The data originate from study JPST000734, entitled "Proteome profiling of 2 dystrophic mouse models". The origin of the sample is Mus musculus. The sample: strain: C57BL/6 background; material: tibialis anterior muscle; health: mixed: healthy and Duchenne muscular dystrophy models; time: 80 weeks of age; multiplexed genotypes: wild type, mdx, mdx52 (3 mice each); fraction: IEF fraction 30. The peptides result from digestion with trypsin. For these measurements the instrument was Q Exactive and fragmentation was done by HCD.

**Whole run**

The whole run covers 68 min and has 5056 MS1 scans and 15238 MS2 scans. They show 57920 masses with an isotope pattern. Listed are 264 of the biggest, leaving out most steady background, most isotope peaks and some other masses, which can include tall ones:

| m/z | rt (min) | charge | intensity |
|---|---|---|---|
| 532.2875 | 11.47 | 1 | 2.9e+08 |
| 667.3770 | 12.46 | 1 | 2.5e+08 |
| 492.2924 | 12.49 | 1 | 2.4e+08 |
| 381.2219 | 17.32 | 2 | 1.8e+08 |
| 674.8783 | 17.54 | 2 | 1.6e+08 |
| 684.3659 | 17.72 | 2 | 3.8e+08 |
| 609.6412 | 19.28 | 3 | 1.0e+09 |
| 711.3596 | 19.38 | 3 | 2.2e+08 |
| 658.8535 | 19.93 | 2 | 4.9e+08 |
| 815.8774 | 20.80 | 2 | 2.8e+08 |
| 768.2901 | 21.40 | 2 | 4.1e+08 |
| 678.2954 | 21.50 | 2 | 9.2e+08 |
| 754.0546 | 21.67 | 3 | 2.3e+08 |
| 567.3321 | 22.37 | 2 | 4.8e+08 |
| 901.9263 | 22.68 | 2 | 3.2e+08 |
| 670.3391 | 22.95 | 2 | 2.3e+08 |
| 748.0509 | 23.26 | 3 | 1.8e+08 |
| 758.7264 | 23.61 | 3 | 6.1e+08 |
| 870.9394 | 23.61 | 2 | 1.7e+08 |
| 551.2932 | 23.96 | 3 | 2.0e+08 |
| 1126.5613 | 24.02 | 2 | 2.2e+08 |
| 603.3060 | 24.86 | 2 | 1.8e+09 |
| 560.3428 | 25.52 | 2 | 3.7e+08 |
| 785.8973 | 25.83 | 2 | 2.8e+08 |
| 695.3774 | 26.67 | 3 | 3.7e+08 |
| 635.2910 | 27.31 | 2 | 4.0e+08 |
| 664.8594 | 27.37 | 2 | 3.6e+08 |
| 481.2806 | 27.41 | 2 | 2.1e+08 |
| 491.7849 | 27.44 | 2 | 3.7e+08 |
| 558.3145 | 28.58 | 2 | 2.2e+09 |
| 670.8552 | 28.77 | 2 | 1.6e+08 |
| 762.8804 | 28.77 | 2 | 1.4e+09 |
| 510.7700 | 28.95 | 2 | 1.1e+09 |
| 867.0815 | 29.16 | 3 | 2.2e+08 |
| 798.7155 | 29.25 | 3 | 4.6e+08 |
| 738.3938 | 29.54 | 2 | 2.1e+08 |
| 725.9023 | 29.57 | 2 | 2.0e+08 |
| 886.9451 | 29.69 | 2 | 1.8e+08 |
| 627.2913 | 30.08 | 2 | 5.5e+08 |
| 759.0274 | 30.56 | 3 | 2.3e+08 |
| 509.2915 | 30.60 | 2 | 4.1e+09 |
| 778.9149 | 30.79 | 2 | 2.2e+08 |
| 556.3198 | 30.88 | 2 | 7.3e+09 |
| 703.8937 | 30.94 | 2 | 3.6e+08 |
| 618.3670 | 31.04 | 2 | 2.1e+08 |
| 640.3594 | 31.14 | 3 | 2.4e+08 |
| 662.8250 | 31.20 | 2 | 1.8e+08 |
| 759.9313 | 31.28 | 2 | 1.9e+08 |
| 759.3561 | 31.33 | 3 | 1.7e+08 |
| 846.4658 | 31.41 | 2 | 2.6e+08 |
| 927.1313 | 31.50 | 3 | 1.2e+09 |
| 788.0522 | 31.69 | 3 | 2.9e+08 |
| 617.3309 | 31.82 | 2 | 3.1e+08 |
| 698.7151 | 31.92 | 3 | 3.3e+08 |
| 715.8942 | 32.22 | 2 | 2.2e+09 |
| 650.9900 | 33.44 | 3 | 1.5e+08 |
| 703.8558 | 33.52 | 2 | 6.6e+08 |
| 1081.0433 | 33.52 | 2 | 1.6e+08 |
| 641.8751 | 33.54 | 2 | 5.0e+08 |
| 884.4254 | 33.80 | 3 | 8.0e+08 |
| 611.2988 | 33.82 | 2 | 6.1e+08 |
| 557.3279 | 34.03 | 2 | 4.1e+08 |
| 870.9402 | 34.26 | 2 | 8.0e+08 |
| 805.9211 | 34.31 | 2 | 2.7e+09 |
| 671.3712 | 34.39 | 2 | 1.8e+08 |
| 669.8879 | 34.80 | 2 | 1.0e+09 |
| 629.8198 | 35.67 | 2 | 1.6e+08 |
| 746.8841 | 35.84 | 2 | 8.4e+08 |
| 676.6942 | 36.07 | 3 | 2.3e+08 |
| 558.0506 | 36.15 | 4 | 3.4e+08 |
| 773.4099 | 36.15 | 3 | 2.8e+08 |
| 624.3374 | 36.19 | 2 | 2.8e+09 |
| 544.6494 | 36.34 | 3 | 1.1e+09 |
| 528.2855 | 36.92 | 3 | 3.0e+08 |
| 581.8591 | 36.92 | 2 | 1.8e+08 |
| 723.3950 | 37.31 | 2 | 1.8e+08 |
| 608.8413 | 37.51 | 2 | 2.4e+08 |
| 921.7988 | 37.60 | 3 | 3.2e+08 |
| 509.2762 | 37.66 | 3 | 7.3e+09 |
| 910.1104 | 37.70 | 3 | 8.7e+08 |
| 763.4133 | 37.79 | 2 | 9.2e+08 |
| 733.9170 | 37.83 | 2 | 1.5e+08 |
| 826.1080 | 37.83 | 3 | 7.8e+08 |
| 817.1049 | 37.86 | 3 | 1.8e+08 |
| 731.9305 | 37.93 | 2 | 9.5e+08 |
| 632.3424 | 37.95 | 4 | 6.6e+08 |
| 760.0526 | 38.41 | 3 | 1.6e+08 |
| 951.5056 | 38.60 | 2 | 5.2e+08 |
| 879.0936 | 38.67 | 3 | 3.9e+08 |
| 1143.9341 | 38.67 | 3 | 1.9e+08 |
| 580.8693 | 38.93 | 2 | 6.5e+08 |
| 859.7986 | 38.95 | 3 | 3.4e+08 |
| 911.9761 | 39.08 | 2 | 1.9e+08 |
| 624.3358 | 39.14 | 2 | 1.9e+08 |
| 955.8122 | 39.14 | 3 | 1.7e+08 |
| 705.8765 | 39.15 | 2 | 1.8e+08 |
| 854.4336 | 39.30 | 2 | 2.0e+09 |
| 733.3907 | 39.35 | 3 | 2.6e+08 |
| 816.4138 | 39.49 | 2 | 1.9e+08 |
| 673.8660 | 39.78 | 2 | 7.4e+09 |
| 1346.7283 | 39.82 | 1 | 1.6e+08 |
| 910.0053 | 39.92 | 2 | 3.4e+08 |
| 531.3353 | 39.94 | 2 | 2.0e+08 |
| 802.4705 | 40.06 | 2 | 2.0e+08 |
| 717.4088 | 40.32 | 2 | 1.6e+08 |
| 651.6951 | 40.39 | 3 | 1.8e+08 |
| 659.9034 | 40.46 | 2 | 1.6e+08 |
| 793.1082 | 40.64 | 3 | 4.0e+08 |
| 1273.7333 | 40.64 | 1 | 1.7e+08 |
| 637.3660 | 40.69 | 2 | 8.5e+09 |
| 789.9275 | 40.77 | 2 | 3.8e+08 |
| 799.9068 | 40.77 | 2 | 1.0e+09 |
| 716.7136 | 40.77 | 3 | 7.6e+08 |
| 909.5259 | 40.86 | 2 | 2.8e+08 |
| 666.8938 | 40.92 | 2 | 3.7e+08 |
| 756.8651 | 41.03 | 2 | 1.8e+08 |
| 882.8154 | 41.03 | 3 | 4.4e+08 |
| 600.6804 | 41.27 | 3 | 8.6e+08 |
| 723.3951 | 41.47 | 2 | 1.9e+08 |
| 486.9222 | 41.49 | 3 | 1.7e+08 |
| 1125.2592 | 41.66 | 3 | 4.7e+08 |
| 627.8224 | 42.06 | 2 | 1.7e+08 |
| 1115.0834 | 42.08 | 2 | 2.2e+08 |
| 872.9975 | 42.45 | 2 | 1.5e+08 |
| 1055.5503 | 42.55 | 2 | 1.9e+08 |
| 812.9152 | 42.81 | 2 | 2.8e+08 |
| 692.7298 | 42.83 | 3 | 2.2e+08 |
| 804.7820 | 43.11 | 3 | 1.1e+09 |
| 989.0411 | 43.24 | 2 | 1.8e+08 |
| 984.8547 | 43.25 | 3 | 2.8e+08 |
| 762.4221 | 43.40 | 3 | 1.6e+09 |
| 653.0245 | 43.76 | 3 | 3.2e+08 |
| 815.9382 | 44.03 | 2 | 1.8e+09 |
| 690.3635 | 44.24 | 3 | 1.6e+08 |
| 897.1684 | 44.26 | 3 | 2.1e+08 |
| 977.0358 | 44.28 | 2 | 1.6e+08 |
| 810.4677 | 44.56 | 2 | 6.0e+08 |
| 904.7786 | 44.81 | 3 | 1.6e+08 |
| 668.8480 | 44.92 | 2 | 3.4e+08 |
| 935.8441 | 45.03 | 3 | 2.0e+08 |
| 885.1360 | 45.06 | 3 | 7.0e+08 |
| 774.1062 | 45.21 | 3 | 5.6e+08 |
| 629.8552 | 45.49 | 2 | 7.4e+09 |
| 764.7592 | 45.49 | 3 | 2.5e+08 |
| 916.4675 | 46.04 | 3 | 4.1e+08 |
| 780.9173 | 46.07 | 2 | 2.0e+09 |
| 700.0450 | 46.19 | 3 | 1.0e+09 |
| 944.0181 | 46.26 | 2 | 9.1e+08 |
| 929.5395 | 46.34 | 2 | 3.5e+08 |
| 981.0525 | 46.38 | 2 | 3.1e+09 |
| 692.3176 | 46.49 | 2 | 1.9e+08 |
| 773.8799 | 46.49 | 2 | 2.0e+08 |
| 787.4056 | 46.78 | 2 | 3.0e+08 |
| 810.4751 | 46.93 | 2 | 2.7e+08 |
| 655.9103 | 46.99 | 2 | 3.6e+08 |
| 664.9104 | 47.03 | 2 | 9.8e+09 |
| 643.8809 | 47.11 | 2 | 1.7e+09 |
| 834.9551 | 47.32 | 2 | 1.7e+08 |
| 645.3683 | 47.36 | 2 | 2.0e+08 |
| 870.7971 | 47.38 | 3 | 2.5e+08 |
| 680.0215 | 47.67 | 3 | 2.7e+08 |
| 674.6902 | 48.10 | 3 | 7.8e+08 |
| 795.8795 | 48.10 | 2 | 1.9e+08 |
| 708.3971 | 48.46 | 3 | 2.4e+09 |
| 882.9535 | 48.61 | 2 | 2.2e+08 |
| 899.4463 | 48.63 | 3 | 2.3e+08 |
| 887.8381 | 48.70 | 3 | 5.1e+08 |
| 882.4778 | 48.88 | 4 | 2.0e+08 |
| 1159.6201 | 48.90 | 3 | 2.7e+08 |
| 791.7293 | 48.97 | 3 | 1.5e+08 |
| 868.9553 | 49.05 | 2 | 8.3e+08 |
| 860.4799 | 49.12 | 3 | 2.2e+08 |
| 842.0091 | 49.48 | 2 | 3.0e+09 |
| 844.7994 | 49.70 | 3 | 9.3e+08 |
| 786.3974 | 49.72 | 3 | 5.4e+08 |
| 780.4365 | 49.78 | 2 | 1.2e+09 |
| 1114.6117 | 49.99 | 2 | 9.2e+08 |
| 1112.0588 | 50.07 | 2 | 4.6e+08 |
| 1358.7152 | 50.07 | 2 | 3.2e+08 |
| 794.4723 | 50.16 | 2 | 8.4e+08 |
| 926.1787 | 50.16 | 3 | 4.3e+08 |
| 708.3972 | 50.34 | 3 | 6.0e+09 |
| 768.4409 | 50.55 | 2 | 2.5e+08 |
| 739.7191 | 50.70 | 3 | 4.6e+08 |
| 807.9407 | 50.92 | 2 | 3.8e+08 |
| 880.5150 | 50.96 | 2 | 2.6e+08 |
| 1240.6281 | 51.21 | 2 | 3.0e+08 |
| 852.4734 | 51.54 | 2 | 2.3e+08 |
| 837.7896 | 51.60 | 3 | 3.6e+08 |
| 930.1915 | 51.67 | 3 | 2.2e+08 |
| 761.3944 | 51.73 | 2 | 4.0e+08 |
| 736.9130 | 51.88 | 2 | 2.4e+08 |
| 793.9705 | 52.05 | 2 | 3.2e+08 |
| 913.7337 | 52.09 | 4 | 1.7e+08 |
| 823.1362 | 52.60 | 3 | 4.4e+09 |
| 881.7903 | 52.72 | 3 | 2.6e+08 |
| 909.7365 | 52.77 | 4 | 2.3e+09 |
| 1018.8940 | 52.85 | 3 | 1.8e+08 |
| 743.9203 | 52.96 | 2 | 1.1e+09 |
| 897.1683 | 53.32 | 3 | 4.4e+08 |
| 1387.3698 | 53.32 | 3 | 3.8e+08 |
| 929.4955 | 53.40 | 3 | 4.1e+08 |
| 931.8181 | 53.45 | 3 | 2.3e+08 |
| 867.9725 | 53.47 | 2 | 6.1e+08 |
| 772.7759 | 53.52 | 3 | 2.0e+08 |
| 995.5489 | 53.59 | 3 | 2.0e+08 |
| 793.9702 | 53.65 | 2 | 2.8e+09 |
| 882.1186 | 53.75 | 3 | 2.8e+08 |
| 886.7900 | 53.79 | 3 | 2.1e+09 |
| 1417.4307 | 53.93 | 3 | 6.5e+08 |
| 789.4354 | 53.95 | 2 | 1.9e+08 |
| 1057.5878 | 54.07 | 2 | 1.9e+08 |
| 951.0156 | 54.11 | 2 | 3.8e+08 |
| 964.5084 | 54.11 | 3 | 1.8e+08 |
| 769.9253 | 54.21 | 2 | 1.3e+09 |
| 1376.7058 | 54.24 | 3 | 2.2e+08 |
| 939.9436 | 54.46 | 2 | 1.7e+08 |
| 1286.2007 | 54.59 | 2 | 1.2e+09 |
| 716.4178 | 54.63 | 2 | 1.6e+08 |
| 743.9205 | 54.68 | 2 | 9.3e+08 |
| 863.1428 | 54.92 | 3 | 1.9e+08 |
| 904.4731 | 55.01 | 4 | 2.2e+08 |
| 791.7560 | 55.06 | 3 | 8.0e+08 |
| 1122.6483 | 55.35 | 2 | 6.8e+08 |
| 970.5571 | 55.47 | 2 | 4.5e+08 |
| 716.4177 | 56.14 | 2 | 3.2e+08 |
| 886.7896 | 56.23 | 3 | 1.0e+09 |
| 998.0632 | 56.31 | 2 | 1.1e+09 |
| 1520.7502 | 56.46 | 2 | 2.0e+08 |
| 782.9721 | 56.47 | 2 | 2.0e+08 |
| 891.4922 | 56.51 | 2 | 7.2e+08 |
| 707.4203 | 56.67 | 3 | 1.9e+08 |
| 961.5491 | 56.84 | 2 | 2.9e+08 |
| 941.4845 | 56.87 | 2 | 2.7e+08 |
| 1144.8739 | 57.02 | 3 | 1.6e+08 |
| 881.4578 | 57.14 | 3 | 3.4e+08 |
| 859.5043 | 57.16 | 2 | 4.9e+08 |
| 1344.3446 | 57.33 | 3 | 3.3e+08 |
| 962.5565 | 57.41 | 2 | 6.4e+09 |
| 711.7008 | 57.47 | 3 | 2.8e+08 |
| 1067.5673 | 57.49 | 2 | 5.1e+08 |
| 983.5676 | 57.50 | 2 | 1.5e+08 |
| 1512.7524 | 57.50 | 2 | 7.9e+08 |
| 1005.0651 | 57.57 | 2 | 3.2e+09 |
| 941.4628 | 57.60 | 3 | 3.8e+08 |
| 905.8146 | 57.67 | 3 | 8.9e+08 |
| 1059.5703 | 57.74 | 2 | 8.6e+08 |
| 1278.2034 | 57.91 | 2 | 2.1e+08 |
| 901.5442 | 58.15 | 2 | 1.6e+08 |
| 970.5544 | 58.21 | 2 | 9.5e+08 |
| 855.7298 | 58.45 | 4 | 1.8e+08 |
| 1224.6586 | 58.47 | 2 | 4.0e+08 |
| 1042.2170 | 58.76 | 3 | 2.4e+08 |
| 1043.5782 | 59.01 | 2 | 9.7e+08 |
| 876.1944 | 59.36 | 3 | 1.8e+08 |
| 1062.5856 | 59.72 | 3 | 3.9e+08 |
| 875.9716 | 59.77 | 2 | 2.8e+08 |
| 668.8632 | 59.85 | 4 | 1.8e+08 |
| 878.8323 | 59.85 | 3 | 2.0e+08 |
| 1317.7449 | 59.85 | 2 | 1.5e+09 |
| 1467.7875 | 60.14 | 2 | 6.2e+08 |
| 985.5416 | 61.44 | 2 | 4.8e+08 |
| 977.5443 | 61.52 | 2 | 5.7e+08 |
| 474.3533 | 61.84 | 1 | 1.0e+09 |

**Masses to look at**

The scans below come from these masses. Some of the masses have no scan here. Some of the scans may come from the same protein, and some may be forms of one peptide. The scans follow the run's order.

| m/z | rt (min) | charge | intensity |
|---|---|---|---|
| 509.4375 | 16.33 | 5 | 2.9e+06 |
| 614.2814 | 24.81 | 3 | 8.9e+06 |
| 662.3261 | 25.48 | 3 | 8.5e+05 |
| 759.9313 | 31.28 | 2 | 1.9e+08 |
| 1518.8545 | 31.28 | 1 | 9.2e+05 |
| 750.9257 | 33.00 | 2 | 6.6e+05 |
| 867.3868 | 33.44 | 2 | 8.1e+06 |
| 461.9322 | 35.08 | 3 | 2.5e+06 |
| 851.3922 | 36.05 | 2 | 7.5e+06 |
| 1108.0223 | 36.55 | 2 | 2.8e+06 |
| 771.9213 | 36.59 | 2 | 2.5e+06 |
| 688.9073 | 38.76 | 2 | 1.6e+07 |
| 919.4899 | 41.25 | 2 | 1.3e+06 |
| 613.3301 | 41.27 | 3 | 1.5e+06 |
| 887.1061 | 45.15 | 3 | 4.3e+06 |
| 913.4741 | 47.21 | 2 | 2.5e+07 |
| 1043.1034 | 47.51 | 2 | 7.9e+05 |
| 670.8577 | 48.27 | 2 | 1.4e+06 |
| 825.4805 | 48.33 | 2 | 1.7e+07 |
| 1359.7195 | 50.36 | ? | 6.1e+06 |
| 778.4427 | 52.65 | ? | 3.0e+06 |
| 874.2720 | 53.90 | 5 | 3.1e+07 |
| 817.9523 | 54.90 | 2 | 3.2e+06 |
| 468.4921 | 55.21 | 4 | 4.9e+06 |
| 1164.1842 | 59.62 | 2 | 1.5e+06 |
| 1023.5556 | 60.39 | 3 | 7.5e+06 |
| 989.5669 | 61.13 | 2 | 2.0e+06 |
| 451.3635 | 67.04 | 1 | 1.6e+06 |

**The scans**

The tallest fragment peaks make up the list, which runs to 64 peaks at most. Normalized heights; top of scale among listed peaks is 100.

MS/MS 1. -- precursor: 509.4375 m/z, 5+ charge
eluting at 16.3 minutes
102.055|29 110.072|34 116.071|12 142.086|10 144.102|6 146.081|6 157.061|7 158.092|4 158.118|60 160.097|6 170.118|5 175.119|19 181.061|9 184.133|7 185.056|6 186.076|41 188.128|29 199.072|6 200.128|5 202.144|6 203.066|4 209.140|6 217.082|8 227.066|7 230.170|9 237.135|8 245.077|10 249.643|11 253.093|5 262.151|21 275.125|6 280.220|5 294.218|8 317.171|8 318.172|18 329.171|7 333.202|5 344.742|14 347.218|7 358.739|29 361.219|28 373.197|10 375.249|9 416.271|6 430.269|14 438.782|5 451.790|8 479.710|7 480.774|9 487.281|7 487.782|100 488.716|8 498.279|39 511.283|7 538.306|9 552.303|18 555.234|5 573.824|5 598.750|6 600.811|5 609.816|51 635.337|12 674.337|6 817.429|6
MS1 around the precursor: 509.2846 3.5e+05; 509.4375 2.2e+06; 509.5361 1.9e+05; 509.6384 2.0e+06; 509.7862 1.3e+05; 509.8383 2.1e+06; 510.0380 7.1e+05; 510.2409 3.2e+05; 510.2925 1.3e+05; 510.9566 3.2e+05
Fragment ions:
175.119 y1
262.151 y2
361.219 y3
498.279 y4
249.643 y4^2
635.337 y5
318.172 y5^2
555.234 y9^2
598.750 y10^2
294.218 b1^2
358.739 b2^2
430.269 b3^2
487.782 b4^2
552.303 b5^2
609.816 b6^2
674.337 b7^2
158.092 y1-NH3
488.716 y8-H2O^2
600.811 b6-H2O^2
185.056 internal SD-H2O
199.072 internal ES-H2O
203.066 internal SD
209.140 internal HV-CO
217.082 internal ES
227.066 internal DE-H2O
237.135 internal HV
245.077 internal DE
253.093 internal DH
275.125 internal HH
102.055 Imm-E
110.072 Imm-H
230.170 tag ion
Ranking:
  [+229.1629]-K[+229.1629]EE[+14.0157]DEDESDEDDHHVSR, probability 80%
  [+229.1629]-K[+229.1629]E[+14.0157]EDEDESDEDDHHVSR, probability 5%
From: Histidine rich calcium binding protein (Hrc, G5E8J6)

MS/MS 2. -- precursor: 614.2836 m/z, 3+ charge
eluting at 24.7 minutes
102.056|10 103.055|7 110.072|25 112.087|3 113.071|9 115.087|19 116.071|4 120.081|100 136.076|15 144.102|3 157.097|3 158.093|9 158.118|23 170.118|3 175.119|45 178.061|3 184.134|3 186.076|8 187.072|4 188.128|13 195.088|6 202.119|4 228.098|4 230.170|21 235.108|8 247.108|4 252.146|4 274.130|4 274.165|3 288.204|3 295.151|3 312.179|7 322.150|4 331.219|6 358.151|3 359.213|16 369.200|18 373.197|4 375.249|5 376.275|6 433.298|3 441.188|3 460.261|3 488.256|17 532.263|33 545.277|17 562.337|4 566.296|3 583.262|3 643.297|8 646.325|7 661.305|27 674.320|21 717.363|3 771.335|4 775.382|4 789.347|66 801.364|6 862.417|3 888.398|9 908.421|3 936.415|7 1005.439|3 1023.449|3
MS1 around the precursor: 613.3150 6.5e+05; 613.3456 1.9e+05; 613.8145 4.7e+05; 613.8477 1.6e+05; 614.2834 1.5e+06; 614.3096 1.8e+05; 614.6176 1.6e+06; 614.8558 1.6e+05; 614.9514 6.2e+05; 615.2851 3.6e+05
Fragment ions:
175.119 y1
312.179 y2
369.200 y3
532.263 y4
661.305 y5
359.213 b1
488.256 b2
545.277 b3
674.320 b4
789.347 b5
936.415 b6
1023.449 b7
158.093 y1-NH3
295.151 y2-NH3
643.297 y5-H2O
322.150 y5-H2O^2
771.335 b5-H2O
1005.439 b7-H2O
331.219 a1
460.261 a2
646.325 a4
908.421 a6
187.072 internal EG
195.088 internal GH
235.108 internal FS
358.151 internal YGH
102.056 Imm-E
110.072 Imm-H
112.087 Imm-R-NH3
120.081 Imm-F
136.076 Imm-Y
230.170 tag ion
Ranking:
  [+229.1629]-EEGEDFSREYGHR with an M+1 precursor, probability 90%
From: Histidine rich calcium binding protein (Hrc, G5E8J6)

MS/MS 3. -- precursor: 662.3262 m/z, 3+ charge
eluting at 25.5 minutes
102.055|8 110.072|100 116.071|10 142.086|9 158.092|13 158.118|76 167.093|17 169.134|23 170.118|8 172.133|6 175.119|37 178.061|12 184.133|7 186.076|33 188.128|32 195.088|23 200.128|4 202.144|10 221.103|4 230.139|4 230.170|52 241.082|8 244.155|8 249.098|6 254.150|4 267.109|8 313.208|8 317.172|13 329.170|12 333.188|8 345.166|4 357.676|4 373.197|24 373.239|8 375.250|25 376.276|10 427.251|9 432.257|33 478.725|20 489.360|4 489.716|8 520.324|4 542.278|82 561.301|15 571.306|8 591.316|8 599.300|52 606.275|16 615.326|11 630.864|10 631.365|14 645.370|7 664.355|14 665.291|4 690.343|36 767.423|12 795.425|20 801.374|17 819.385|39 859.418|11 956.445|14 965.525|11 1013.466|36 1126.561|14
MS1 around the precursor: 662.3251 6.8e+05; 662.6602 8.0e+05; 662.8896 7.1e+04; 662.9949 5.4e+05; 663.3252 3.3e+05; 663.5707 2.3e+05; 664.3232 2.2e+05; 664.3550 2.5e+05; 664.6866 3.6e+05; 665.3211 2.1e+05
Fragment ions:
175.119 y1
333.188 y3
432.257 y4
561.301 y5
690.343 y6
819.385 y7
956.445 y8
478.725 y8^2
1013.466 y9
606.275 b3
859.418 b6
158.092 y1-NH3
801.374 y7-H2O
427.251 b2-CH4SO
542.278 b3-CH4SO
599.300 b4-CH4SO
795.425 b6-CH4SO
965.525 b8-CH4SO
254.150 internal GPV
102.055 Imm-E
110.072 Imm-H
230.170 tag ion
Ranking:
  [+229.1629]-M[+15.9949]NN[+0.9840]GPVLGHEEEVGTR, probability 90%
  [+229.1629]-M[+15.9949]N[+0.9840]NGPVLGHEEEVGTR, probability 10%
From: Type 2 lactosamine alpha-2,3-sialyltransferase (St3gal6, Q8VIB3)

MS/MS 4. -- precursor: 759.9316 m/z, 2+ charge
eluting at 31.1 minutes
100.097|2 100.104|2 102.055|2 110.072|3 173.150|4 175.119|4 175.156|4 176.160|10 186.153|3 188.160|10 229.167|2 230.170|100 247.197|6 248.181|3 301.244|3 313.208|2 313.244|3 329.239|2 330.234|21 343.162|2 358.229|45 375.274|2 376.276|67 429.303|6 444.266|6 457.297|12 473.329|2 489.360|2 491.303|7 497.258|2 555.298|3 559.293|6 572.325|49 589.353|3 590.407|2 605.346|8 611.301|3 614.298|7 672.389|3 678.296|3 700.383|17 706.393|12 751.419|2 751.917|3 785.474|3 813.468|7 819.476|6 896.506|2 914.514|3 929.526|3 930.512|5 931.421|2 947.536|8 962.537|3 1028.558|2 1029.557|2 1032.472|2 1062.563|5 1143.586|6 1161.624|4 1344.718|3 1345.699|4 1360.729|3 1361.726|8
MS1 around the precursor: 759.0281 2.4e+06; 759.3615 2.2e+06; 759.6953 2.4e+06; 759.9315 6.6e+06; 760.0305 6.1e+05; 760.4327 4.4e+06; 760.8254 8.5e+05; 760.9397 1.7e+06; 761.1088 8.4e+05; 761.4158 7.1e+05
Fragment ions:
376.276 y1
491.303 y2
605.346 y3
706.393 y4
819.476 y5
947.536 y6
1062.563 y7
1161.624 y8
358.229 b1
457.297 b2
572.325 b3
700.383 b4
813.468 b5
914.514 b6
1028.558 b7
1143.586 b8
929.526 y6-H2O
930.512 y6-NH3
555.298 b3-NH3
896.506 b6-H2O
330.234 a1
429.303 a2
672.389 a4
785.474 a5
751.419 p-NH3^2
343.162 internal VDQ
230.170 tag ion
751.917 p-NH3^2 iso1
1029.557 b7 iso1
Ranking:
  [+229.1629]-QVDQLTNDK[+229.1629], probability 99%
From: Vimentin (Vim, P20152)

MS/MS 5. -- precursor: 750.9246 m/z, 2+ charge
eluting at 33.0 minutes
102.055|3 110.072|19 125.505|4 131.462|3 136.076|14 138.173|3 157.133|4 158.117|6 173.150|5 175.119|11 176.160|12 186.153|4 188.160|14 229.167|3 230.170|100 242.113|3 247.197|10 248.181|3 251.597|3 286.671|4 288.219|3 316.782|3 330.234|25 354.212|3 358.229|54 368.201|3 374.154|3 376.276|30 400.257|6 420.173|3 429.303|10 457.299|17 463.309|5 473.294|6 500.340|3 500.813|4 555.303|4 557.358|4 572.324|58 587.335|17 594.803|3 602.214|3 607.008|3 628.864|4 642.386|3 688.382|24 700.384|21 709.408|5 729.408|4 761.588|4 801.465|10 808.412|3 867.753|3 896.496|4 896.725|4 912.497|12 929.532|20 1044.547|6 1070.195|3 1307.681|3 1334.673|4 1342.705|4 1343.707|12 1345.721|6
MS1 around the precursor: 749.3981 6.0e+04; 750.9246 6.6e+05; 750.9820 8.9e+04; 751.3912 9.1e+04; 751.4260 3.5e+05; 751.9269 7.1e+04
Relative to scan 4, this peptide measures about 18.01 Da lighter. The peaks in common include that scan's b1, b2, b3, b4 and y1. Moved by the same mass: scan 4's y2 to 473.294, y3 to 587.335, y4 to 688.382, y5 to 801.465, y6 to 929.532.
Fragment ions:
376.276 y1
473.294 y2
587.335 y3
688.382 y4
801.465 y5
929.532 y6
1044.547 y7
358.229 b1
457.299 b2
572.324 b3
700.384 b4
912.497 y6-NH3
555.303 b3-NH3
896.496 b6-H2O
330.234 a1
429.303 a2
230.170 tag ion
Ranking:
  [+229.1629]-QVDQLTND[-18.0106]K[+229.1629], probability 90%
From: Vimentin (Vim, P20152)

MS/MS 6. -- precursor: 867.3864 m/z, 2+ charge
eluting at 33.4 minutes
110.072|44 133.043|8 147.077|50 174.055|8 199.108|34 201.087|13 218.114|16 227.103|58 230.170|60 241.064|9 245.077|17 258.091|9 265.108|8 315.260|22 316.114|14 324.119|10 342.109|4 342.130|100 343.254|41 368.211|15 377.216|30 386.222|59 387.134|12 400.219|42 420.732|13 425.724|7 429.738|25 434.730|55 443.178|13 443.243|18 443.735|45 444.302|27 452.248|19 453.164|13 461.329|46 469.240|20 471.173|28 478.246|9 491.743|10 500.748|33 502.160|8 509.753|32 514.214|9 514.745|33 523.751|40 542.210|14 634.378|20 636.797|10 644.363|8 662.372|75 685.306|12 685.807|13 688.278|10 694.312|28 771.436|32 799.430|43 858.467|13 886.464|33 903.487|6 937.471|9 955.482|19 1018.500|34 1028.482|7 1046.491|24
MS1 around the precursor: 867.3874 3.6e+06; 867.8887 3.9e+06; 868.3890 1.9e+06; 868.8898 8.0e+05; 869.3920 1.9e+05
Fragment ions:
147.077 y1
218.114 y2
688.278 y6
343.254 b1
444.302 b2
662.372 b3
799.430 b4
886.464 b5
1046.491 b6
523.751 b6^2
636.797 b8^2
694.312 b9^2
201.087 y2-NH3
644.363 b3-H2O
1028.482 b6-H2O
514.745 b6-H2O^2
685.306 b9-H2O^2
315.260 a1
634.378 a3
771.436 a4
858.467 a5
1018.500 a6
316.114 internal DEA
324.119 internal PED-H2O
342.130 internal PED
387.134 internal C[+57.0215]PE
471.173 internal PEDE
502.160 internal C[+57.0215]PED
542.210 internal PEDEA
110.072 Imm-H
133.043 Imm-C(cam)
230.170 tag ion
685.807 b9-H2O^2 iso1
Ranking:
  [+229.1629]-LTW[+31.9898]HSC[+57.0215]PEDEAQ, probability 90%
From: Chromobox protein homolog 3 (Cbx3, P23198)

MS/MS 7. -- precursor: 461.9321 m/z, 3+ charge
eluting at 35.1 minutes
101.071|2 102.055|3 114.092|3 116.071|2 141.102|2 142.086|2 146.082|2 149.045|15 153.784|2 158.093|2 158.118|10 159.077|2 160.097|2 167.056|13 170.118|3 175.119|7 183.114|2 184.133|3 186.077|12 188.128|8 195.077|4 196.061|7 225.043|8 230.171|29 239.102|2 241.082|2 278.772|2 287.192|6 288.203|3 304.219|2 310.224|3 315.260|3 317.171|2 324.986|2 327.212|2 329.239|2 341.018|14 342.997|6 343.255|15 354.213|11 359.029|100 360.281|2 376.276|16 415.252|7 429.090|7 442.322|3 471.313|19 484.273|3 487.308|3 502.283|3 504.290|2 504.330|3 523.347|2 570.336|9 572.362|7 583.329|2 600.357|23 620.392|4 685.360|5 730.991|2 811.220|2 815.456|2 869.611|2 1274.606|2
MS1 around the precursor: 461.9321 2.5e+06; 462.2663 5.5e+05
Fragment ions: -
Ranking: no reliable match

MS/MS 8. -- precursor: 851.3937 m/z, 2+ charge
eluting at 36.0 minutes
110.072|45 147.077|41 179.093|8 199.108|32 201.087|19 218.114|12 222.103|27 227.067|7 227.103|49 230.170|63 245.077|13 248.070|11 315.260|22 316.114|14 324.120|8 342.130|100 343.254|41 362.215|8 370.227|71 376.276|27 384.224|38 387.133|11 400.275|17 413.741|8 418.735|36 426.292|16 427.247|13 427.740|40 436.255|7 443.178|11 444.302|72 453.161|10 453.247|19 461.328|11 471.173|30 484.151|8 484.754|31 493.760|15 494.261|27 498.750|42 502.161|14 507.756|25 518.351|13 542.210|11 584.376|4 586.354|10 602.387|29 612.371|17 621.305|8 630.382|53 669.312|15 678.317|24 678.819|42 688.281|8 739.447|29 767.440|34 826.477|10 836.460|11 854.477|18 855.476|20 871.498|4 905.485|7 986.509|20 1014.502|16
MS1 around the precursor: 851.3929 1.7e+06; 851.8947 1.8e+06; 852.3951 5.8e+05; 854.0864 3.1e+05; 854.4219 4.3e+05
Against scan 6, this peptide measures about 31.99 Da lighter. Recurring here: that scan's b1, b2, y1, y2 and y6. Moved by the same mass, divided by the ion's charge: scan 6's b3 to 630.382, b4 to 767.440, b5 to 854.477, b6 to 1014.502, b6^2 to 507.756.
Fragment ions:
147.077 y1
218.114 y2
688.281 y6
343.254 b1
444.302 b2
630.382 b3
767.440 b4
854.477 b5
1014.502 b6
507.756 b6^2
678.317 b9^2
201.087 y2-NH3
426.292 b2-H2O
612.371 b3-H2O
836.460 b5-H2O
498.750 b6-H2O^2
669.312 b9-H2O^2
315.260 a1
602.387 a3
739.447 a4
826.477 a5
986.509 a6
316.114 internal DEA
324.120 internal PED-H2O
342.130 internal PED
387.133 internal C[+57.0215]PE
471.173 internal PEDE
502.161 internal C[+57.0215]PED
542.210 internal PEDEA
110.072 Imm-H
230.170 tag ion
Ranking:
  [+229.1629]-LTWHSC[+57.0215]PEDEAQ, probability 95%
From: Chromobox protein homolog 3 (Cbx3, P23198)

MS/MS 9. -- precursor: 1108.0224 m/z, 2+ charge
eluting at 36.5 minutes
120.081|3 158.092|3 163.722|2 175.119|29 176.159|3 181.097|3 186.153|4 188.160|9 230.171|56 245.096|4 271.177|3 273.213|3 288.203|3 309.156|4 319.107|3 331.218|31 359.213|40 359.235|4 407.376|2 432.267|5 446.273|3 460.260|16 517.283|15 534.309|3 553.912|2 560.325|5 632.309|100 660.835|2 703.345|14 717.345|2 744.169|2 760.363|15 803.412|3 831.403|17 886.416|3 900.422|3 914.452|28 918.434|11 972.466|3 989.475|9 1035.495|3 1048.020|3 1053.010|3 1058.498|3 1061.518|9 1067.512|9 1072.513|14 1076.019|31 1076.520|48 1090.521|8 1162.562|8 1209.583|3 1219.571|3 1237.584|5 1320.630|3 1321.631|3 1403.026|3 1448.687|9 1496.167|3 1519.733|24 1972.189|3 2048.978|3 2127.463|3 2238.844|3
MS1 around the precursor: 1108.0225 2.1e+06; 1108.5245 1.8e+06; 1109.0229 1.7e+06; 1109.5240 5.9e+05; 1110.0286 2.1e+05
Fragment ions:
175.119 y1
288.203 y2
359.235 y3
446.273 y4
359.213 b1
460.260 b2
517.283 b3
632.309 b4
703.345 b5
760.363 b6
831.403 b7
918.434 b8
989.475 b9
1090.521 b10
1237.584 b11
158.092 y1-NH3
271.177 y2-NH3
914.452 y8-CH4SO
1061.518 y9-CH4SO
1162.562 y10-CH4SO
1320.630 y12-CH4SO
1448.687 y14-CH4SO
1519.733 y15-CH4SO
900.422 b8-H2O
1072.513 b10-H2O
1219.571 b11-H2O
331.218 a1
432.267 a2
803.412 a7
1076.019 p-CH4SO^2
245.096 internal PM[+15.9949]
319.107 internal C[+57.0215]SA
120.081 Imm-F
230.171 tag ion
1076.520 p-CH4SO^2 iso1
1321.631 y12-CH4SO iso1
Ranking:
  [+229.1629]-ETGDAGASATFPM[+15.9949]QC[+57.0215]SALR, probability 90%
  [+229.1629]-ETGDAGASATFP[+15.9949]MQC[+57.0215]SALR, probability 10%
From: Eukaryotic translation initiation factor 5A-1 (Eif5a, P63242)

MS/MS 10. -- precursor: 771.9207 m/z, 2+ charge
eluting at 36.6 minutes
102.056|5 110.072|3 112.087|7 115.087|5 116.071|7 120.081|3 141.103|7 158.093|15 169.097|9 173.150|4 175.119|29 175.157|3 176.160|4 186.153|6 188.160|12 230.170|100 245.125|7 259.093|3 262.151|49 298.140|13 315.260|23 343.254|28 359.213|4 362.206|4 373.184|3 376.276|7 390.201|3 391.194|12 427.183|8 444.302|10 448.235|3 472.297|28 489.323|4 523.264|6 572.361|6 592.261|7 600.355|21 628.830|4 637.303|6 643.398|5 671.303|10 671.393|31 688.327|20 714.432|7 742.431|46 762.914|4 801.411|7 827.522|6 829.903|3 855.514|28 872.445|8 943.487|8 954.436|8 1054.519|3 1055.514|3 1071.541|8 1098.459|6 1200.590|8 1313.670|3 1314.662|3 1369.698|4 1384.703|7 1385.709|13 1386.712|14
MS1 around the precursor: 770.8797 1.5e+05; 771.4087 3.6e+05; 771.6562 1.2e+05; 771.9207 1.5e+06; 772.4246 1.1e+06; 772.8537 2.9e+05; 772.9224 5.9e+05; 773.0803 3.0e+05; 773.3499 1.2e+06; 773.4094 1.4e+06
Fragment ions:
376.276 y1
872.445 y5
943.487 y6
1071.541 y7
1200.590 y8
343.254 b1
472.297 b2
600.355 b3
671.393 b4
1054.519 y7-NH3
315.260 a1
444.302 a2
572.361 a3
643.398 a4
762.914 p-H2O^2
102.056 Imm-E
230.170 tag ion
1055.514 y7-NH3 iso1
Ranking:
  [+229.1629]-IEQAMDLVK[+229.1629], carrying a calcium ion in place of two protons (+37.947 Da) at an undetermined site, probability 90%
From: TSC22 domain family protein 2 (Tsc22d2, E9Q7M2) (or a close relative)

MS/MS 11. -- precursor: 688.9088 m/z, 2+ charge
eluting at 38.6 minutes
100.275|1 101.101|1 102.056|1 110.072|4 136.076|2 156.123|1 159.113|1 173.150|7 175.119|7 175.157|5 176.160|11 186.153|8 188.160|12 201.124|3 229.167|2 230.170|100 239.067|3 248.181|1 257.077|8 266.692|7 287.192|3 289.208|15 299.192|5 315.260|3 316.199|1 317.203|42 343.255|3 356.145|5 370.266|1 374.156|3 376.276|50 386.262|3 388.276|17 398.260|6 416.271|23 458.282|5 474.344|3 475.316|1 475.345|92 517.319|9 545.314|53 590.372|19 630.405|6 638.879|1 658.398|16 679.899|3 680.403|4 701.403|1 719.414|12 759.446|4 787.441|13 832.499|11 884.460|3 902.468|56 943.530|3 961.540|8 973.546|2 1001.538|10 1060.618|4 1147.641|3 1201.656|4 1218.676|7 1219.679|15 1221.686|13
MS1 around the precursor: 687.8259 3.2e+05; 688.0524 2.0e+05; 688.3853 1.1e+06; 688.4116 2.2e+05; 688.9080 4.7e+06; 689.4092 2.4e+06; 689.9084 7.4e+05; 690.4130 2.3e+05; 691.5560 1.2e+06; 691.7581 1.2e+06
Fragment ions:
376.276 y1
475.345 y2
590.372 y3
719.414 y4
832.499 y5
961.540 y6
1060.618 y7
317.203 b1
416.271 b2
545.314 b3
658.398 b4
787.441 b5
902.468 b6
1001.538 b7
701.403 y4-H2O
943.530 y6-H2O
398.260 b2-H2O
884.460 b6-H2O
289.208 a1
388.276 a2
517.319 a3
630.405 a4
759.446 a5
973.546 a7
679.899 p-H2O^2
102.056 Imm-E
230.170 tag ion
680.403 p-H2O^2 iso1
Ranking:
  [+229.1629]-SVELEDVK[+229.1629], probability 99%
From: AP-1 complex subunit mu-2 (Ap1m2, Q9WVP1) (or a close relative)

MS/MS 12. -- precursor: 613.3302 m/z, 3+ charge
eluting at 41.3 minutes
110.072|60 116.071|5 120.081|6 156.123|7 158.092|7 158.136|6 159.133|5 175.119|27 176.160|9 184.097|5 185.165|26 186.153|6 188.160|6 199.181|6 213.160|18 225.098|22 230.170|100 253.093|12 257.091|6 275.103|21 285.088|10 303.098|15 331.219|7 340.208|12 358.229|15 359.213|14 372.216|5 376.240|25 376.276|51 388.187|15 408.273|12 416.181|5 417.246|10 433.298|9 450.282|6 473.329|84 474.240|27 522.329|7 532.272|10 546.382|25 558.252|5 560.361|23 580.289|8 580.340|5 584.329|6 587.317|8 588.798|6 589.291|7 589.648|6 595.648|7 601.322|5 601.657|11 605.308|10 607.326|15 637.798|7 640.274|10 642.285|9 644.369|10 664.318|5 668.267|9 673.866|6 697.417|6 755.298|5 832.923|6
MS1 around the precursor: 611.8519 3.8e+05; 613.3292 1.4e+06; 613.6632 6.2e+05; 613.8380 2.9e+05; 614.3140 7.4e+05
Fragment ions:
376.276 y1
433.298 y2
546.382 y3
359.213 b1
474.240 b2
372.216 b4^2
589.291 b8^2
673.866 y10-H2O^2
580.289 b8-H2O^2
637.798 b9-H2O^2
331.219 a1
607.326 p-H2O^3
230.170 tag ion
Ranking:
  [+229.1629]-EDLRLPEGDLGK[+229.1629] with a calcium ion in place of two protons (+37.947 Da) (unlocalised), probability 90%
From: Eukaryotic translation initiation factor 5A-1 (Eif5a, P63242)

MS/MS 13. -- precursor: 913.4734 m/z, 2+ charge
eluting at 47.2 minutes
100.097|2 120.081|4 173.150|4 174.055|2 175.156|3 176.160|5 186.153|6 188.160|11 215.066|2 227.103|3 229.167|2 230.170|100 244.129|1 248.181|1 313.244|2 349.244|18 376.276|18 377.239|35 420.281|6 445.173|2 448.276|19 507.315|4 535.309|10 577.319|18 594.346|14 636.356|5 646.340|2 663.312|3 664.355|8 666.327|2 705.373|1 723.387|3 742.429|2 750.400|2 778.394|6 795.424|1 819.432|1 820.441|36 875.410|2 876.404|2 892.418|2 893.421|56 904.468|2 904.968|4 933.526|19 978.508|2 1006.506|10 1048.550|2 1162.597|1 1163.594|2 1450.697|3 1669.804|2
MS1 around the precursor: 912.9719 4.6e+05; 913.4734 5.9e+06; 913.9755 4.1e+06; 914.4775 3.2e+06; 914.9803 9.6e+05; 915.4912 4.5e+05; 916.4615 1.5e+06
Fragment ions:
376.276 y1
594.346 y2
723.387 y3
820.441 y4
933.526 y5
1048.550 y6
1162.597 y7
377.239 b1
448.276 b2
535.309 b3
664.355 b4
778.394 b5
893.421 b6
1006.506 b7
577.319 y2-NH3
705.373 y3-H2O
646.340 b4-H2O
875.410 b6-H2O
349.244 a1
420.281 a2
507.315 a3
636.356 a4
750.400 a5
978.508 a7
904.468 p-H2O^2
904.968 p-NH3^2
227.103 internal PE
445.173 internal PEW[+31.9898]
120.081 Imm-F
230.170 tag ion
Ranking:
  [+229.1629]-FASENDLPEW[+31.9898]K[+229.1629], probability 90%
From: Ran-specific GTPase-activating protein (Ranbp1, P34022)

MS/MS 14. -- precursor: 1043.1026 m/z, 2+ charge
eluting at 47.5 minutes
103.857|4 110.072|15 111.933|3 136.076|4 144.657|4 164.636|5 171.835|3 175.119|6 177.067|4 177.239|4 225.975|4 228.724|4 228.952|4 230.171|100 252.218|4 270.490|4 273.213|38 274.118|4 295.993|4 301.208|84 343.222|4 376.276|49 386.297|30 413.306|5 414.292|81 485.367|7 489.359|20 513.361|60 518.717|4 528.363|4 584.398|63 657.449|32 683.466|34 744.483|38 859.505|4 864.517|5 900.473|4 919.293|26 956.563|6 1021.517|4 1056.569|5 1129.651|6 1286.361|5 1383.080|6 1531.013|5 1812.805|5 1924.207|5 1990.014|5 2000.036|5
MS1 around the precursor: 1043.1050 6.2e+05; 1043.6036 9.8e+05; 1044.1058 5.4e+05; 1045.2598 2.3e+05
Fragment ions:
376.276 y1
489.359 y2
657.449 y4
744.483 y5
859.505 y6
1129.651 y9
301.208 b1
414.292 b2
513.361 b3
584.398 b4
683.466 b5
956.563 b8
273.213 a1
386.297 a2
485.367 a3
230.171 tag ion
Ranking:
  [+229.1629]-AIVAVTGDGVNDSPALK[+229.1629], probability 99%
From: Sodium/potassium-transporting ATPase subunit alpha-2 (Atp1a2, Q6PIE5) (or a close relative)

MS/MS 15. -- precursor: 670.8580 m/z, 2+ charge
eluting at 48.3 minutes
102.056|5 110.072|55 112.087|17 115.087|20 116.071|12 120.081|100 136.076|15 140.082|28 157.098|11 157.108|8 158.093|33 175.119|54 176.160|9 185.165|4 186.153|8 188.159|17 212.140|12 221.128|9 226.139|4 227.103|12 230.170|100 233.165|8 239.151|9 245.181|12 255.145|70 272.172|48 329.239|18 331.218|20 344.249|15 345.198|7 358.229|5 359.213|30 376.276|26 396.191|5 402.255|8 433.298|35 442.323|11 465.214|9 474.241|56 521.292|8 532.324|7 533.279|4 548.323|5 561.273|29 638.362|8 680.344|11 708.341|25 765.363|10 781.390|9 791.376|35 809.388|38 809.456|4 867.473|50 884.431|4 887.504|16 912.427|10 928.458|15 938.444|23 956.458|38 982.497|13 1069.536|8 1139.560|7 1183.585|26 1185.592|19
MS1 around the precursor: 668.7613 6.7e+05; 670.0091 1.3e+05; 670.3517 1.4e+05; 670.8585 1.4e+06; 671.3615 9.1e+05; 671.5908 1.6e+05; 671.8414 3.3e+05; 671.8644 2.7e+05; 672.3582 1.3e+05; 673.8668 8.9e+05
Fragment ions:
175.119 y1
272.172 y2
532.324 y4
867.473 y7
982.497 y8
359.213 b1
474.241 b2
561.273 b3
708.341 b4
809.388 b5
956.458 b6
1069.536 b7
157.108 y1-H2O
158.093 y1-NH3
255.145 y2-NH3
791.376 b5-H2O
938.444 b6-H2O
331.218 a1
533.279 a3
680.344 a4
781.390 a5
928.458 a6
396.191 internal FTF
102.056 Imm-E
112.087 Imm-R-NH3
120.081 Imm-F
230.170 tag ion
Ranking:
  [+229.1629]-EDSFTFIPR, probability 99%
From: Guanylate cyclase soluble subunit alpha-2 (Gucy1a2, F8VQK3)

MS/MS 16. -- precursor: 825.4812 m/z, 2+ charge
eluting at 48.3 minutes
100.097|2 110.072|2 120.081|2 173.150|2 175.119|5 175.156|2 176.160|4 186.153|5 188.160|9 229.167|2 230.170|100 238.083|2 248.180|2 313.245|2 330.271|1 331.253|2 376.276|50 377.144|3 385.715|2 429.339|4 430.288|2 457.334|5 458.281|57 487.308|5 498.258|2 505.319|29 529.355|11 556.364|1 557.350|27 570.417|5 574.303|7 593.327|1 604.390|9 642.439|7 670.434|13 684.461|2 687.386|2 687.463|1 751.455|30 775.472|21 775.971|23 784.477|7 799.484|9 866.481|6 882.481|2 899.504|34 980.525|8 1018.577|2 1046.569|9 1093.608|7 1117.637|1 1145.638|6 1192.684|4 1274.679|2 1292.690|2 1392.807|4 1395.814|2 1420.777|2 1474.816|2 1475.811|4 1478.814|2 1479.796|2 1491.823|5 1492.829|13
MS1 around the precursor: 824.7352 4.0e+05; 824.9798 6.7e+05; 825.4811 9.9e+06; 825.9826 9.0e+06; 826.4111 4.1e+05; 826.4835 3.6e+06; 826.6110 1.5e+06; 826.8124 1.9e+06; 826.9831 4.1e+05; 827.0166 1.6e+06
Fragment ions:
376.276 y1
505.319 y2
604.390 y3
751.455 y4
866.481 y5
980.525 y6
1093.608 y7
1192.684 y8
458.281 b1
557.350 b2
670.434 b3
784.477 b4
899.504 b5
1046.569 b6
1145.638 b7
1274.679 b8
487.308 y2-H2O
882.481 b5-NH3
430.288 a1
529.355 a2
642.439 a3
1018.577 a6
377.144 internal NDF
120.081 Imm-F
230.170 tag ion
Ranking:
  [+229.1629]-K[+100.0160]VINDFVEK[+229.1629], probability 90%
From: Alpha-1-antitrypsin 1-2 (Serpina1b, P22599) (or a close relative)

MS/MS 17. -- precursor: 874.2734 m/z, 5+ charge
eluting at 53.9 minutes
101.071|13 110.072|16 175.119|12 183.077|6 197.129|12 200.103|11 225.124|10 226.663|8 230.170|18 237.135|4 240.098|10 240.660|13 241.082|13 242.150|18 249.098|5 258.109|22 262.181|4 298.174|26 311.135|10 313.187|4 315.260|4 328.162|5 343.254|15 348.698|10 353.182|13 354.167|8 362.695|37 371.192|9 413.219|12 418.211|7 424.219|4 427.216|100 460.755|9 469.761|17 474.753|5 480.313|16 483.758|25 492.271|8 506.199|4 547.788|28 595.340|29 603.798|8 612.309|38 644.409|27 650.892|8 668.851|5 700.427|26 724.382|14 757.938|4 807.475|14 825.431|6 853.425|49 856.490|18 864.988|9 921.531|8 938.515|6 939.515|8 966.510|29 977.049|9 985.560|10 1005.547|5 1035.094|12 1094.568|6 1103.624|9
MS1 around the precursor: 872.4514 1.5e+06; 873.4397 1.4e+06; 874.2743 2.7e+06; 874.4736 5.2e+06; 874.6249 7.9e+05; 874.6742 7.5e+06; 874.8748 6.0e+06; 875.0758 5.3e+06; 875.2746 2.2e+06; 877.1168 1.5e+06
Fragment ions:
175.119 y1
644.409 y6
856.490 y8
650.892 y10^2
700.427 y11^2
757.938 y12^2
807.475 y13^2
864.988 y14^2
921.531 y15^2
985.560 y16^2
1035.094 y17^2
1103.624 y18^2
343.254 b1
480.313 b2
240.660 b2^2
595.340 b3
298.174 b3^2
724.382 b4
362.695 b4^2
853.425 b5
427.216 b5^2
966.510 b6
483.758 b6^2
1094.568 b7
547.788 b7^2
612.309 b8^2
668.851 b9^2
977.049 y16-NH3^2
418.211 b5-H2O^2
474.753 b6-H2O^2
603.798 b8-NH3^2
315.260 a1
825.431 a5
938.515 a6
200.103 internal QA
237.135 internal HV
240.098 internal QE-H2O
242.150 internal IQ
258.109 internal QE
313.187 internal LQA
328.162 internal QAQ
353.182 internal EIQ-H2O
371.192 internal EIQ
101.071 Imm-Q
110.072 Imm-H
230.170 tag ion
Ranking:
  [+229.1629]-LHDEEIQELQAQIQEQHVQIDVDVSK[+229.1629]PDLTAALR, probability 99%
From: Vimentin (Vim, P20152)

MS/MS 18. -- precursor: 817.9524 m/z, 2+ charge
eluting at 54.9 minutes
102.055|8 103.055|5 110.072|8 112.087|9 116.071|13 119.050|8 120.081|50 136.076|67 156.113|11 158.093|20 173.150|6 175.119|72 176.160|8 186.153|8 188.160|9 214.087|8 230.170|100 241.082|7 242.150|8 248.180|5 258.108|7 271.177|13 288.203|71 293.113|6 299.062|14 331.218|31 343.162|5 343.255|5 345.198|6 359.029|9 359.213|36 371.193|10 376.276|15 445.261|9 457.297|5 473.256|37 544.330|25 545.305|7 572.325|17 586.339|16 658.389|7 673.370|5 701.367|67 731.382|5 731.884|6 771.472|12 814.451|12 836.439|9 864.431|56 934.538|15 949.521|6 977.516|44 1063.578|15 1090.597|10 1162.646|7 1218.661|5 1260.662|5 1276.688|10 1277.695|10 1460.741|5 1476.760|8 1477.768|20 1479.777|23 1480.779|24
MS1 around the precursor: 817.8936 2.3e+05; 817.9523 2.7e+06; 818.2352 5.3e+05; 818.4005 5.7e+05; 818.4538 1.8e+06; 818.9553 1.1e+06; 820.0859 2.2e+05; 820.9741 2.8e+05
Fragment ions:
175.119 y1
288.203 y2
545.305 y4
658.389 y5
771.472 y6
934.538 y7
1063.578 y8
1162.646 y9
1276.688 y10
359.213 b1
473.256 b2
572.325 b3
701.367 b4
864.431 b5
977.516 b6
1090.597 b7
1218.661 b8
158.093 y1-NH3
271.177 y2-NH3
331.218 a1
445.261 a2
544.330 a3
673.370 a4
836.439 a5
949.521 a6
242.150 internal IQ
258.108 internal QE
293.113 internal EY
343.162 internal NVE
371.193 internal IQE
102.055 Imm-E
112.087 Imm-R-NH3
136.076 Imm-Y
230.170 tag ion
1277.695 y10 iso1
Ranking:
  [+229.1629]-ENVEYLIQELR, probability 99%
From: Vacuolar protein sorting-associated protein 45 (Vps45, P97390)

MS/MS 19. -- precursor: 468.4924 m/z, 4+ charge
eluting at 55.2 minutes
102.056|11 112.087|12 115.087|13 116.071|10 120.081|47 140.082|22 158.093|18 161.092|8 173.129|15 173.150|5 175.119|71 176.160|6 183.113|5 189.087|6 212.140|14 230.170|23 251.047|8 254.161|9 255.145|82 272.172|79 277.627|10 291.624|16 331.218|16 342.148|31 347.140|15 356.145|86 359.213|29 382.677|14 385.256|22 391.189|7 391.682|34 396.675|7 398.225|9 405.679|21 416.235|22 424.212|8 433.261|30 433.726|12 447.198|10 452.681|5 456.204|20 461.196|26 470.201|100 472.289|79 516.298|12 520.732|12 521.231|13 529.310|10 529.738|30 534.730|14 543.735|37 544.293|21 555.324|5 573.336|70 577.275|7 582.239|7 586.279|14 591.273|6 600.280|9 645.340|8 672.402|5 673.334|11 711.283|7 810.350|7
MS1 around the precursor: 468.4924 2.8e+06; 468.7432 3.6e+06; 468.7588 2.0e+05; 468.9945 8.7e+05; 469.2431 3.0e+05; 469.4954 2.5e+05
Fragment ions:
175.119 y1
272.172 y2
385.256 y3
472.289 y4
573.336 y5
672.402 y6
359.213 b1
416.235 b2
544.293 b3
711.283 b4
810.350 b5
158.093 y1-NH3
254.161 y2-H2O
255.145 y2-NH3
555.324 y5-H2O
398.225 b2-H2O
331.218 a1
516.298 a3
161.092 internal TS-CO
189.087 internal TS
102.056 Imm-E
112.087 Imm-R-NH3
120.081 Imm-F
230.170 tag ion
Ranking:
  [+229.1629]-EGQEVEFLVTSLPR plus a calcium ion in place of two protons (+37.947 Da), site not determined, probability 90%
From: Laminin subunit beta-2 (Lamb2, Q61292)

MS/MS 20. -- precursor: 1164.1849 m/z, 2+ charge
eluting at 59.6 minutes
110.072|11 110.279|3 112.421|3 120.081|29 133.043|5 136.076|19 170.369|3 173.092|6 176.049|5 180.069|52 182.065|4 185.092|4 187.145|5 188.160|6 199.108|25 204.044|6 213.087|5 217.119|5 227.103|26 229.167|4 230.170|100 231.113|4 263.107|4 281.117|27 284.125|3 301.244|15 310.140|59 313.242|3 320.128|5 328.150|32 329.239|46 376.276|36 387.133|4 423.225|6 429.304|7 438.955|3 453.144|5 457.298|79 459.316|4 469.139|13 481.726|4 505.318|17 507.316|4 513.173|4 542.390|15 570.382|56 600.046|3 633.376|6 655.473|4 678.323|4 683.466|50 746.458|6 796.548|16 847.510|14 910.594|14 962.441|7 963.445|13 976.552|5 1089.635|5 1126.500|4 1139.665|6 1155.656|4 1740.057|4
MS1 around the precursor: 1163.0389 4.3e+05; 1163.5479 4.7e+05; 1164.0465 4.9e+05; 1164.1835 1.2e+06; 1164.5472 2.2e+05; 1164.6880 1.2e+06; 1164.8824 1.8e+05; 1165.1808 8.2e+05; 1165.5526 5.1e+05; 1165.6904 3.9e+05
Fragment ions:
376.276 y1
505.318 y2
633.376 y3
746.458 y4
847.510 y5
976.552 y6
1089.635 y7
329.239 b1
457.298 b2
570.382 b3
683.466 b4
796.548 b5
910.594 b6
1139.665 b9
301.244 a1
429.304 a2
542.390 a3
655.473 a4
230.170 tag ion
Ranking:
  [+229.1629]-VQLLLNGGDVLETLQEK[+229.1629], probability 99%
From: Glutamate--cysteine ligase catalytic subunit (Gclc, P97494)

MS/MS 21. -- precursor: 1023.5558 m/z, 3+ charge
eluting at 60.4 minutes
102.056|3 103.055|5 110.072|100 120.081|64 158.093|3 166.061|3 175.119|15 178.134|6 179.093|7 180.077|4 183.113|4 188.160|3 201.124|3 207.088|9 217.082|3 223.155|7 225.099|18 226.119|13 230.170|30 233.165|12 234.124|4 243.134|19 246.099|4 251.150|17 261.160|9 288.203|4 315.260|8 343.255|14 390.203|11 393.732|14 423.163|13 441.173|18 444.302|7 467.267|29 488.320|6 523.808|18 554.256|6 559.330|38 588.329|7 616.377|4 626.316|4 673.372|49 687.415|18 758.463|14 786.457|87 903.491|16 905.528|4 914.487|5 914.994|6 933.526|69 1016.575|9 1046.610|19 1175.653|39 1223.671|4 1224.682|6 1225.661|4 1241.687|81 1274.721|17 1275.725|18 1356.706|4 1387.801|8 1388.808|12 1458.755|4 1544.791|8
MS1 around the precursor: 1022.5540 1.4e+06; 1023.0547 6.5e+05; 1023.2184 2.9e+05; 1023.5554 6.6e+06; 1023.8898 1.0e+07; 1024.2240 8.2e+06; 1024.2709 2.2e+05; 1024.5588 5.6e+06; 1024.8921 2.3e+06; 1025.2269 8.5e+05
Fragment ions:
175.119 y1
288.203 y2
488.320 y4
616.377 y5
687.415 y6
903.491 y8
1016.575 y9
1241.687 y11
1356.706 y12
1544.791 y14
343.255 b1
444.302 b2
559.330 b3
673.372 b4
786.457 b5
933.526 b6
1046.610 b7
1175.653 b8
1274.721 b9
1387.801 b10
914.487 b14^2
158.093 y1-NH3
1223.671 y11-H2O
315.260 a1
758.463 a5
905.528 a6
183.113 internal LS-H2O
201.124 internal LS
207.088 internal HS-H2O
217.082 internal TD
223.155 internal LH-CO
225.099 internal HS
226.119 internal PQ
233.165 internal IF-CO
243.134 internal LE
251.150 internal LH
261.160 internal IF
390.203 internal FLE
441.173 internal HSTD
626.316 internal PQLSEA
102.056 Imm-E
110.072 Imm-H
120.081 Imm-F
230.170 tag ion
914.994 b14^2 iso1
1224.682 y11-H2O iso1
1275.725 b9 iso1
1388.808 b10 iso1
Ranking:
  [+229.1629]-LTDNIFLEVLHSTDPQLSEAQSILR, probability 99%
From: Deoxynucleoside triphosphate triphosphohydrolase SAMHD1 (Samhd1, Q60710)

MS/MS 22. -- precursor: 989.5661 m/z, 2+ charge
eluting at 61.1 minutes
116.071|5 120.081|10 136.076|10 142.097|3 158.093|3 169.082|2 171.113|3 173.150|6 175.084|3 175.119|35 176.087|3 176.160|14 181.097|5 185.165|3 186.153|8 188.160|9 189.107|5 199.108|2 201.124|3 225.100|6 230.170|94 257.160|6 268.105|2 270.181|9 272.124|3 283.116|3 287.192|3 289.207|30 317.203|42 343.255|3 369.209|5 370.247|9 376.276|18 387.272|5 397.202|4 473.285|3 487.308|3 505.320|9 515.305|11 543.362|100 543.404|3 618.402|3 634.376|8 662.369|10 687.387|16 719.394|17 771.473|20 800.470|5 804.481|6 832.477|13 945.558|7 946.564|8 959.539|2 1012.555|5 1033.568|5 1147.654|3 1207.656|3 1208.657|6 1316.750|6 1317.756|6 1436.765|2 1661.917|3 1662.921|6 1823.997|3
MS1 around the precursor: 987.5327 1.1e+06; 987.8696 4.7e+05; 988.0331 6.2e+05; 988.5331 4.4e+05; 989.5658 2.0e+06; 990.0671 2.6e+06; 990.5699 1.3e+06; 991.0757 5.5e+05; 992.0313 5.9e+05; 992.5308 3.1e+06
Fragment ions:
175.119 y1
387.272 y3
543.362 y5
771.473 y7
1033.568 y9
1316.750 y12
1661.917 y15
317.203 b1
515.305 b3
662.369 b4
719.394 b5
832.477 b6
945.558 b7
1207.656 b9
158.093 y1-NH3
257.160 y2-NH3
370.247 y3-NH3
289.207 a1
487.308 a3
634.376 a4
804.481 a6
171.113 internal GL
181.097 internal PT-H2O
199.108 internal PT
270.181 internal GVL
272.124 internal DGV
120.081 Imm-F
230.170 tag ion
946.564 b7 iso1
1317.756 y12 iso1
Ranking:
  [+229.1629]-SPTFGLLFDIDGVLVR, probability 99%
From: Haloacid dehalogenase-like hydrolase domain-containing 5 (Hdhd5, Q91WM2)

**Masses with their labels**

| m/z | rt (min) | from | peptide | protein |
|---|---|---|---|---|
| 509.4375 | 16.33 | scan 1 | [+229.1629]-K[+229.1629]EE[+14.0157]DEDESDEDDHHVSR (site uncertain) | Hrc |
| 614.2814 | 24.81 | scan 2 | [+229.1629]-EEGEDFSREYGHR with an M+1 precursor | Hrc |
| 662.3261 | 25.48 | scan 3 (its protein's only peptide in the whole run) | [+229.1629]-M[+15.9949]NN[+0.9840]GPVLGHEEEVGTR (site uncertain) | St3gal6 (rests on one peptide) |
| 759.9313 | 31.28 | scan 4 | [+229.1629]-QVDQLTNDK[+229.1629] | Vim |
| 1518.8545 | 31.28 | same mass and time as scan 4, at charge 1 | [+229.1629]-QVDQLTNDK[+229.1629] | Vim |
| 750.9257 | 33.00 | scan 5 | [+229.1629]-QVDQLTND[-18.0106]K[+229.1629] | Vim |
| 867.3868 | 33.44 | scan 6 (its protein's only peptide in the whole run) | [+229.1629]-LTW[+31.9898]HSC[+57.0215]PEDEAQ | Cbx3 (rests on one peptide) |
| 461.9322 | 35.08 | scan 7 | unlabelled | - |
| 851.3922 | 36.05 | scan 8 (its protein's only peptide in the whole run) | [+229.1629]-LTWHSC[+57.0215]PEDEAQ | Cbx3 (rests on one peptide) |
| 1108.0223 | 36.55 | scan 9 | [+229.1629]-ETGDAGASATFPM[+15.9949]QC[+57.0215]SALR (site uncertain) | Eif5a |
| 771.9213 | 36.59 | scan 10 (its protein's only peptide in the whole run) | [+229.1629]-IEQAMDLVK[+229.1629], carrying a calcium ion in place of two protons (+37.947 Da) at an undetermined site | Tsc22d2 (or a close relative) (rests on one peptide) |
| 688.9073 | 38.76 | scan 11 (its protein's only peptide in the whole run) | [+229.1629]-SVELEDVK[+229.1629] | Ap1m2 (or a close relative) (rests on one peptide) |
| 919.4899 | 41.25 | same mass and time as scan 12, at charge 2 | [+229.1629]-EDLRLPEGDLGK[+229.1629] plus a calcium ion in place of two protons (+37.947 Da), site not determined | Eif5a |
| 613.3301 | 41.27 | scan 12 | [+229.1629]-EDLRLPEGDLGK[+229.1629], carrying a calcium ion in place of two protons (+37.947 Da) at an undetermined site | Eif5a |
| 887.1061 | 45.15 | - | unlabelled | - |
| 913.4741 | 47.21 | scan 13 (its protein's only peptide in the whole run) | [+229.1629]-FASENDLPEW[+31.9898]K[+229.1629] | Ranbp1 (rests on one peptide) |
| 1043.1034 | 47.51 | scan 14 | [+229.1629]-AIVAVTGDGVNDSPALK[+229.1629] | Atp1a2 (or a close relative) |
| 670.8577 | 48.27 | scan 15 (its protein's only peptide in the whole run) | [+229.1629]-EDSFTFIPR | Gucy1a2 (rests on one peptide) |
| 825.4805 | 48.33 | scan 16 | [+229.1629]-K[+100.0160]VINDFVEK[+229.1629] | Serpina1b (or a close relative) |
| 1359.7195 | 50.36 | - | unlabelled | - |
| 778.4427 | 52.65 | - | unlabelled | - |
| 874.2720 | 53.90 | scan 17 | [+229.1629]-LHDEEIQELQAQIQEQHVQIDVDVSK[+229.1629]PDLTAALR | Vim |
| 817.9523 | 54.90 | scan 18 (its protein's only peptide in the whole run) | [+229.1629]-ENVEYLIQELR | Vps45 (rests on one peptide) |
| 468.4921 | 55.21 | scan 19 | [+229.1629]-EGQEVEFLVTSLPR plus a calcium ion in place of two protons (+37.947 Da), site not determined | Lamb2 |
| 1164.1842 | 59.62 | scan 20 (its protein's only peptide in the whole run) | [+229.1629]-VQLLLNGGDVLETLQEK[+229.1629] | Gclc (rests on one peptide) |
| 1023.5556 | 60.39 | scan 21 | [+229.1629]-LTDNIFLEVLHSTDPQLSEAQSILR | Samhd1 |
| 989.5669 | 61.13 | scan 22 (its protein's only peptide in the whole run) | [+229.1629]-SPTFGLLFDIDGVLVR | Hdhd5 (rests on one peptide) |
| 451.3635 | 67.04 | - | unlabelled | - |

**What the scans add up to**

- Scans 1 and 2: 2 peptides of Histidine rich calcium binding protein (Hrc, G5E8J6). These scans cover residues 75-87 and 317-333 of its 738 residues.
- Scans 4, 5 and 17: 2 peptides of Vimentin (Vim, P20152). These scans cover residues 160-168 and 237-270 of its 466 residues.
- Scans 9 and 12: 2 peptides of Eukaryotic translation initiation factor 5A-1 (Eif5a, P63242). These scans cover residues 8-26 and 110-121 of its 154 residues.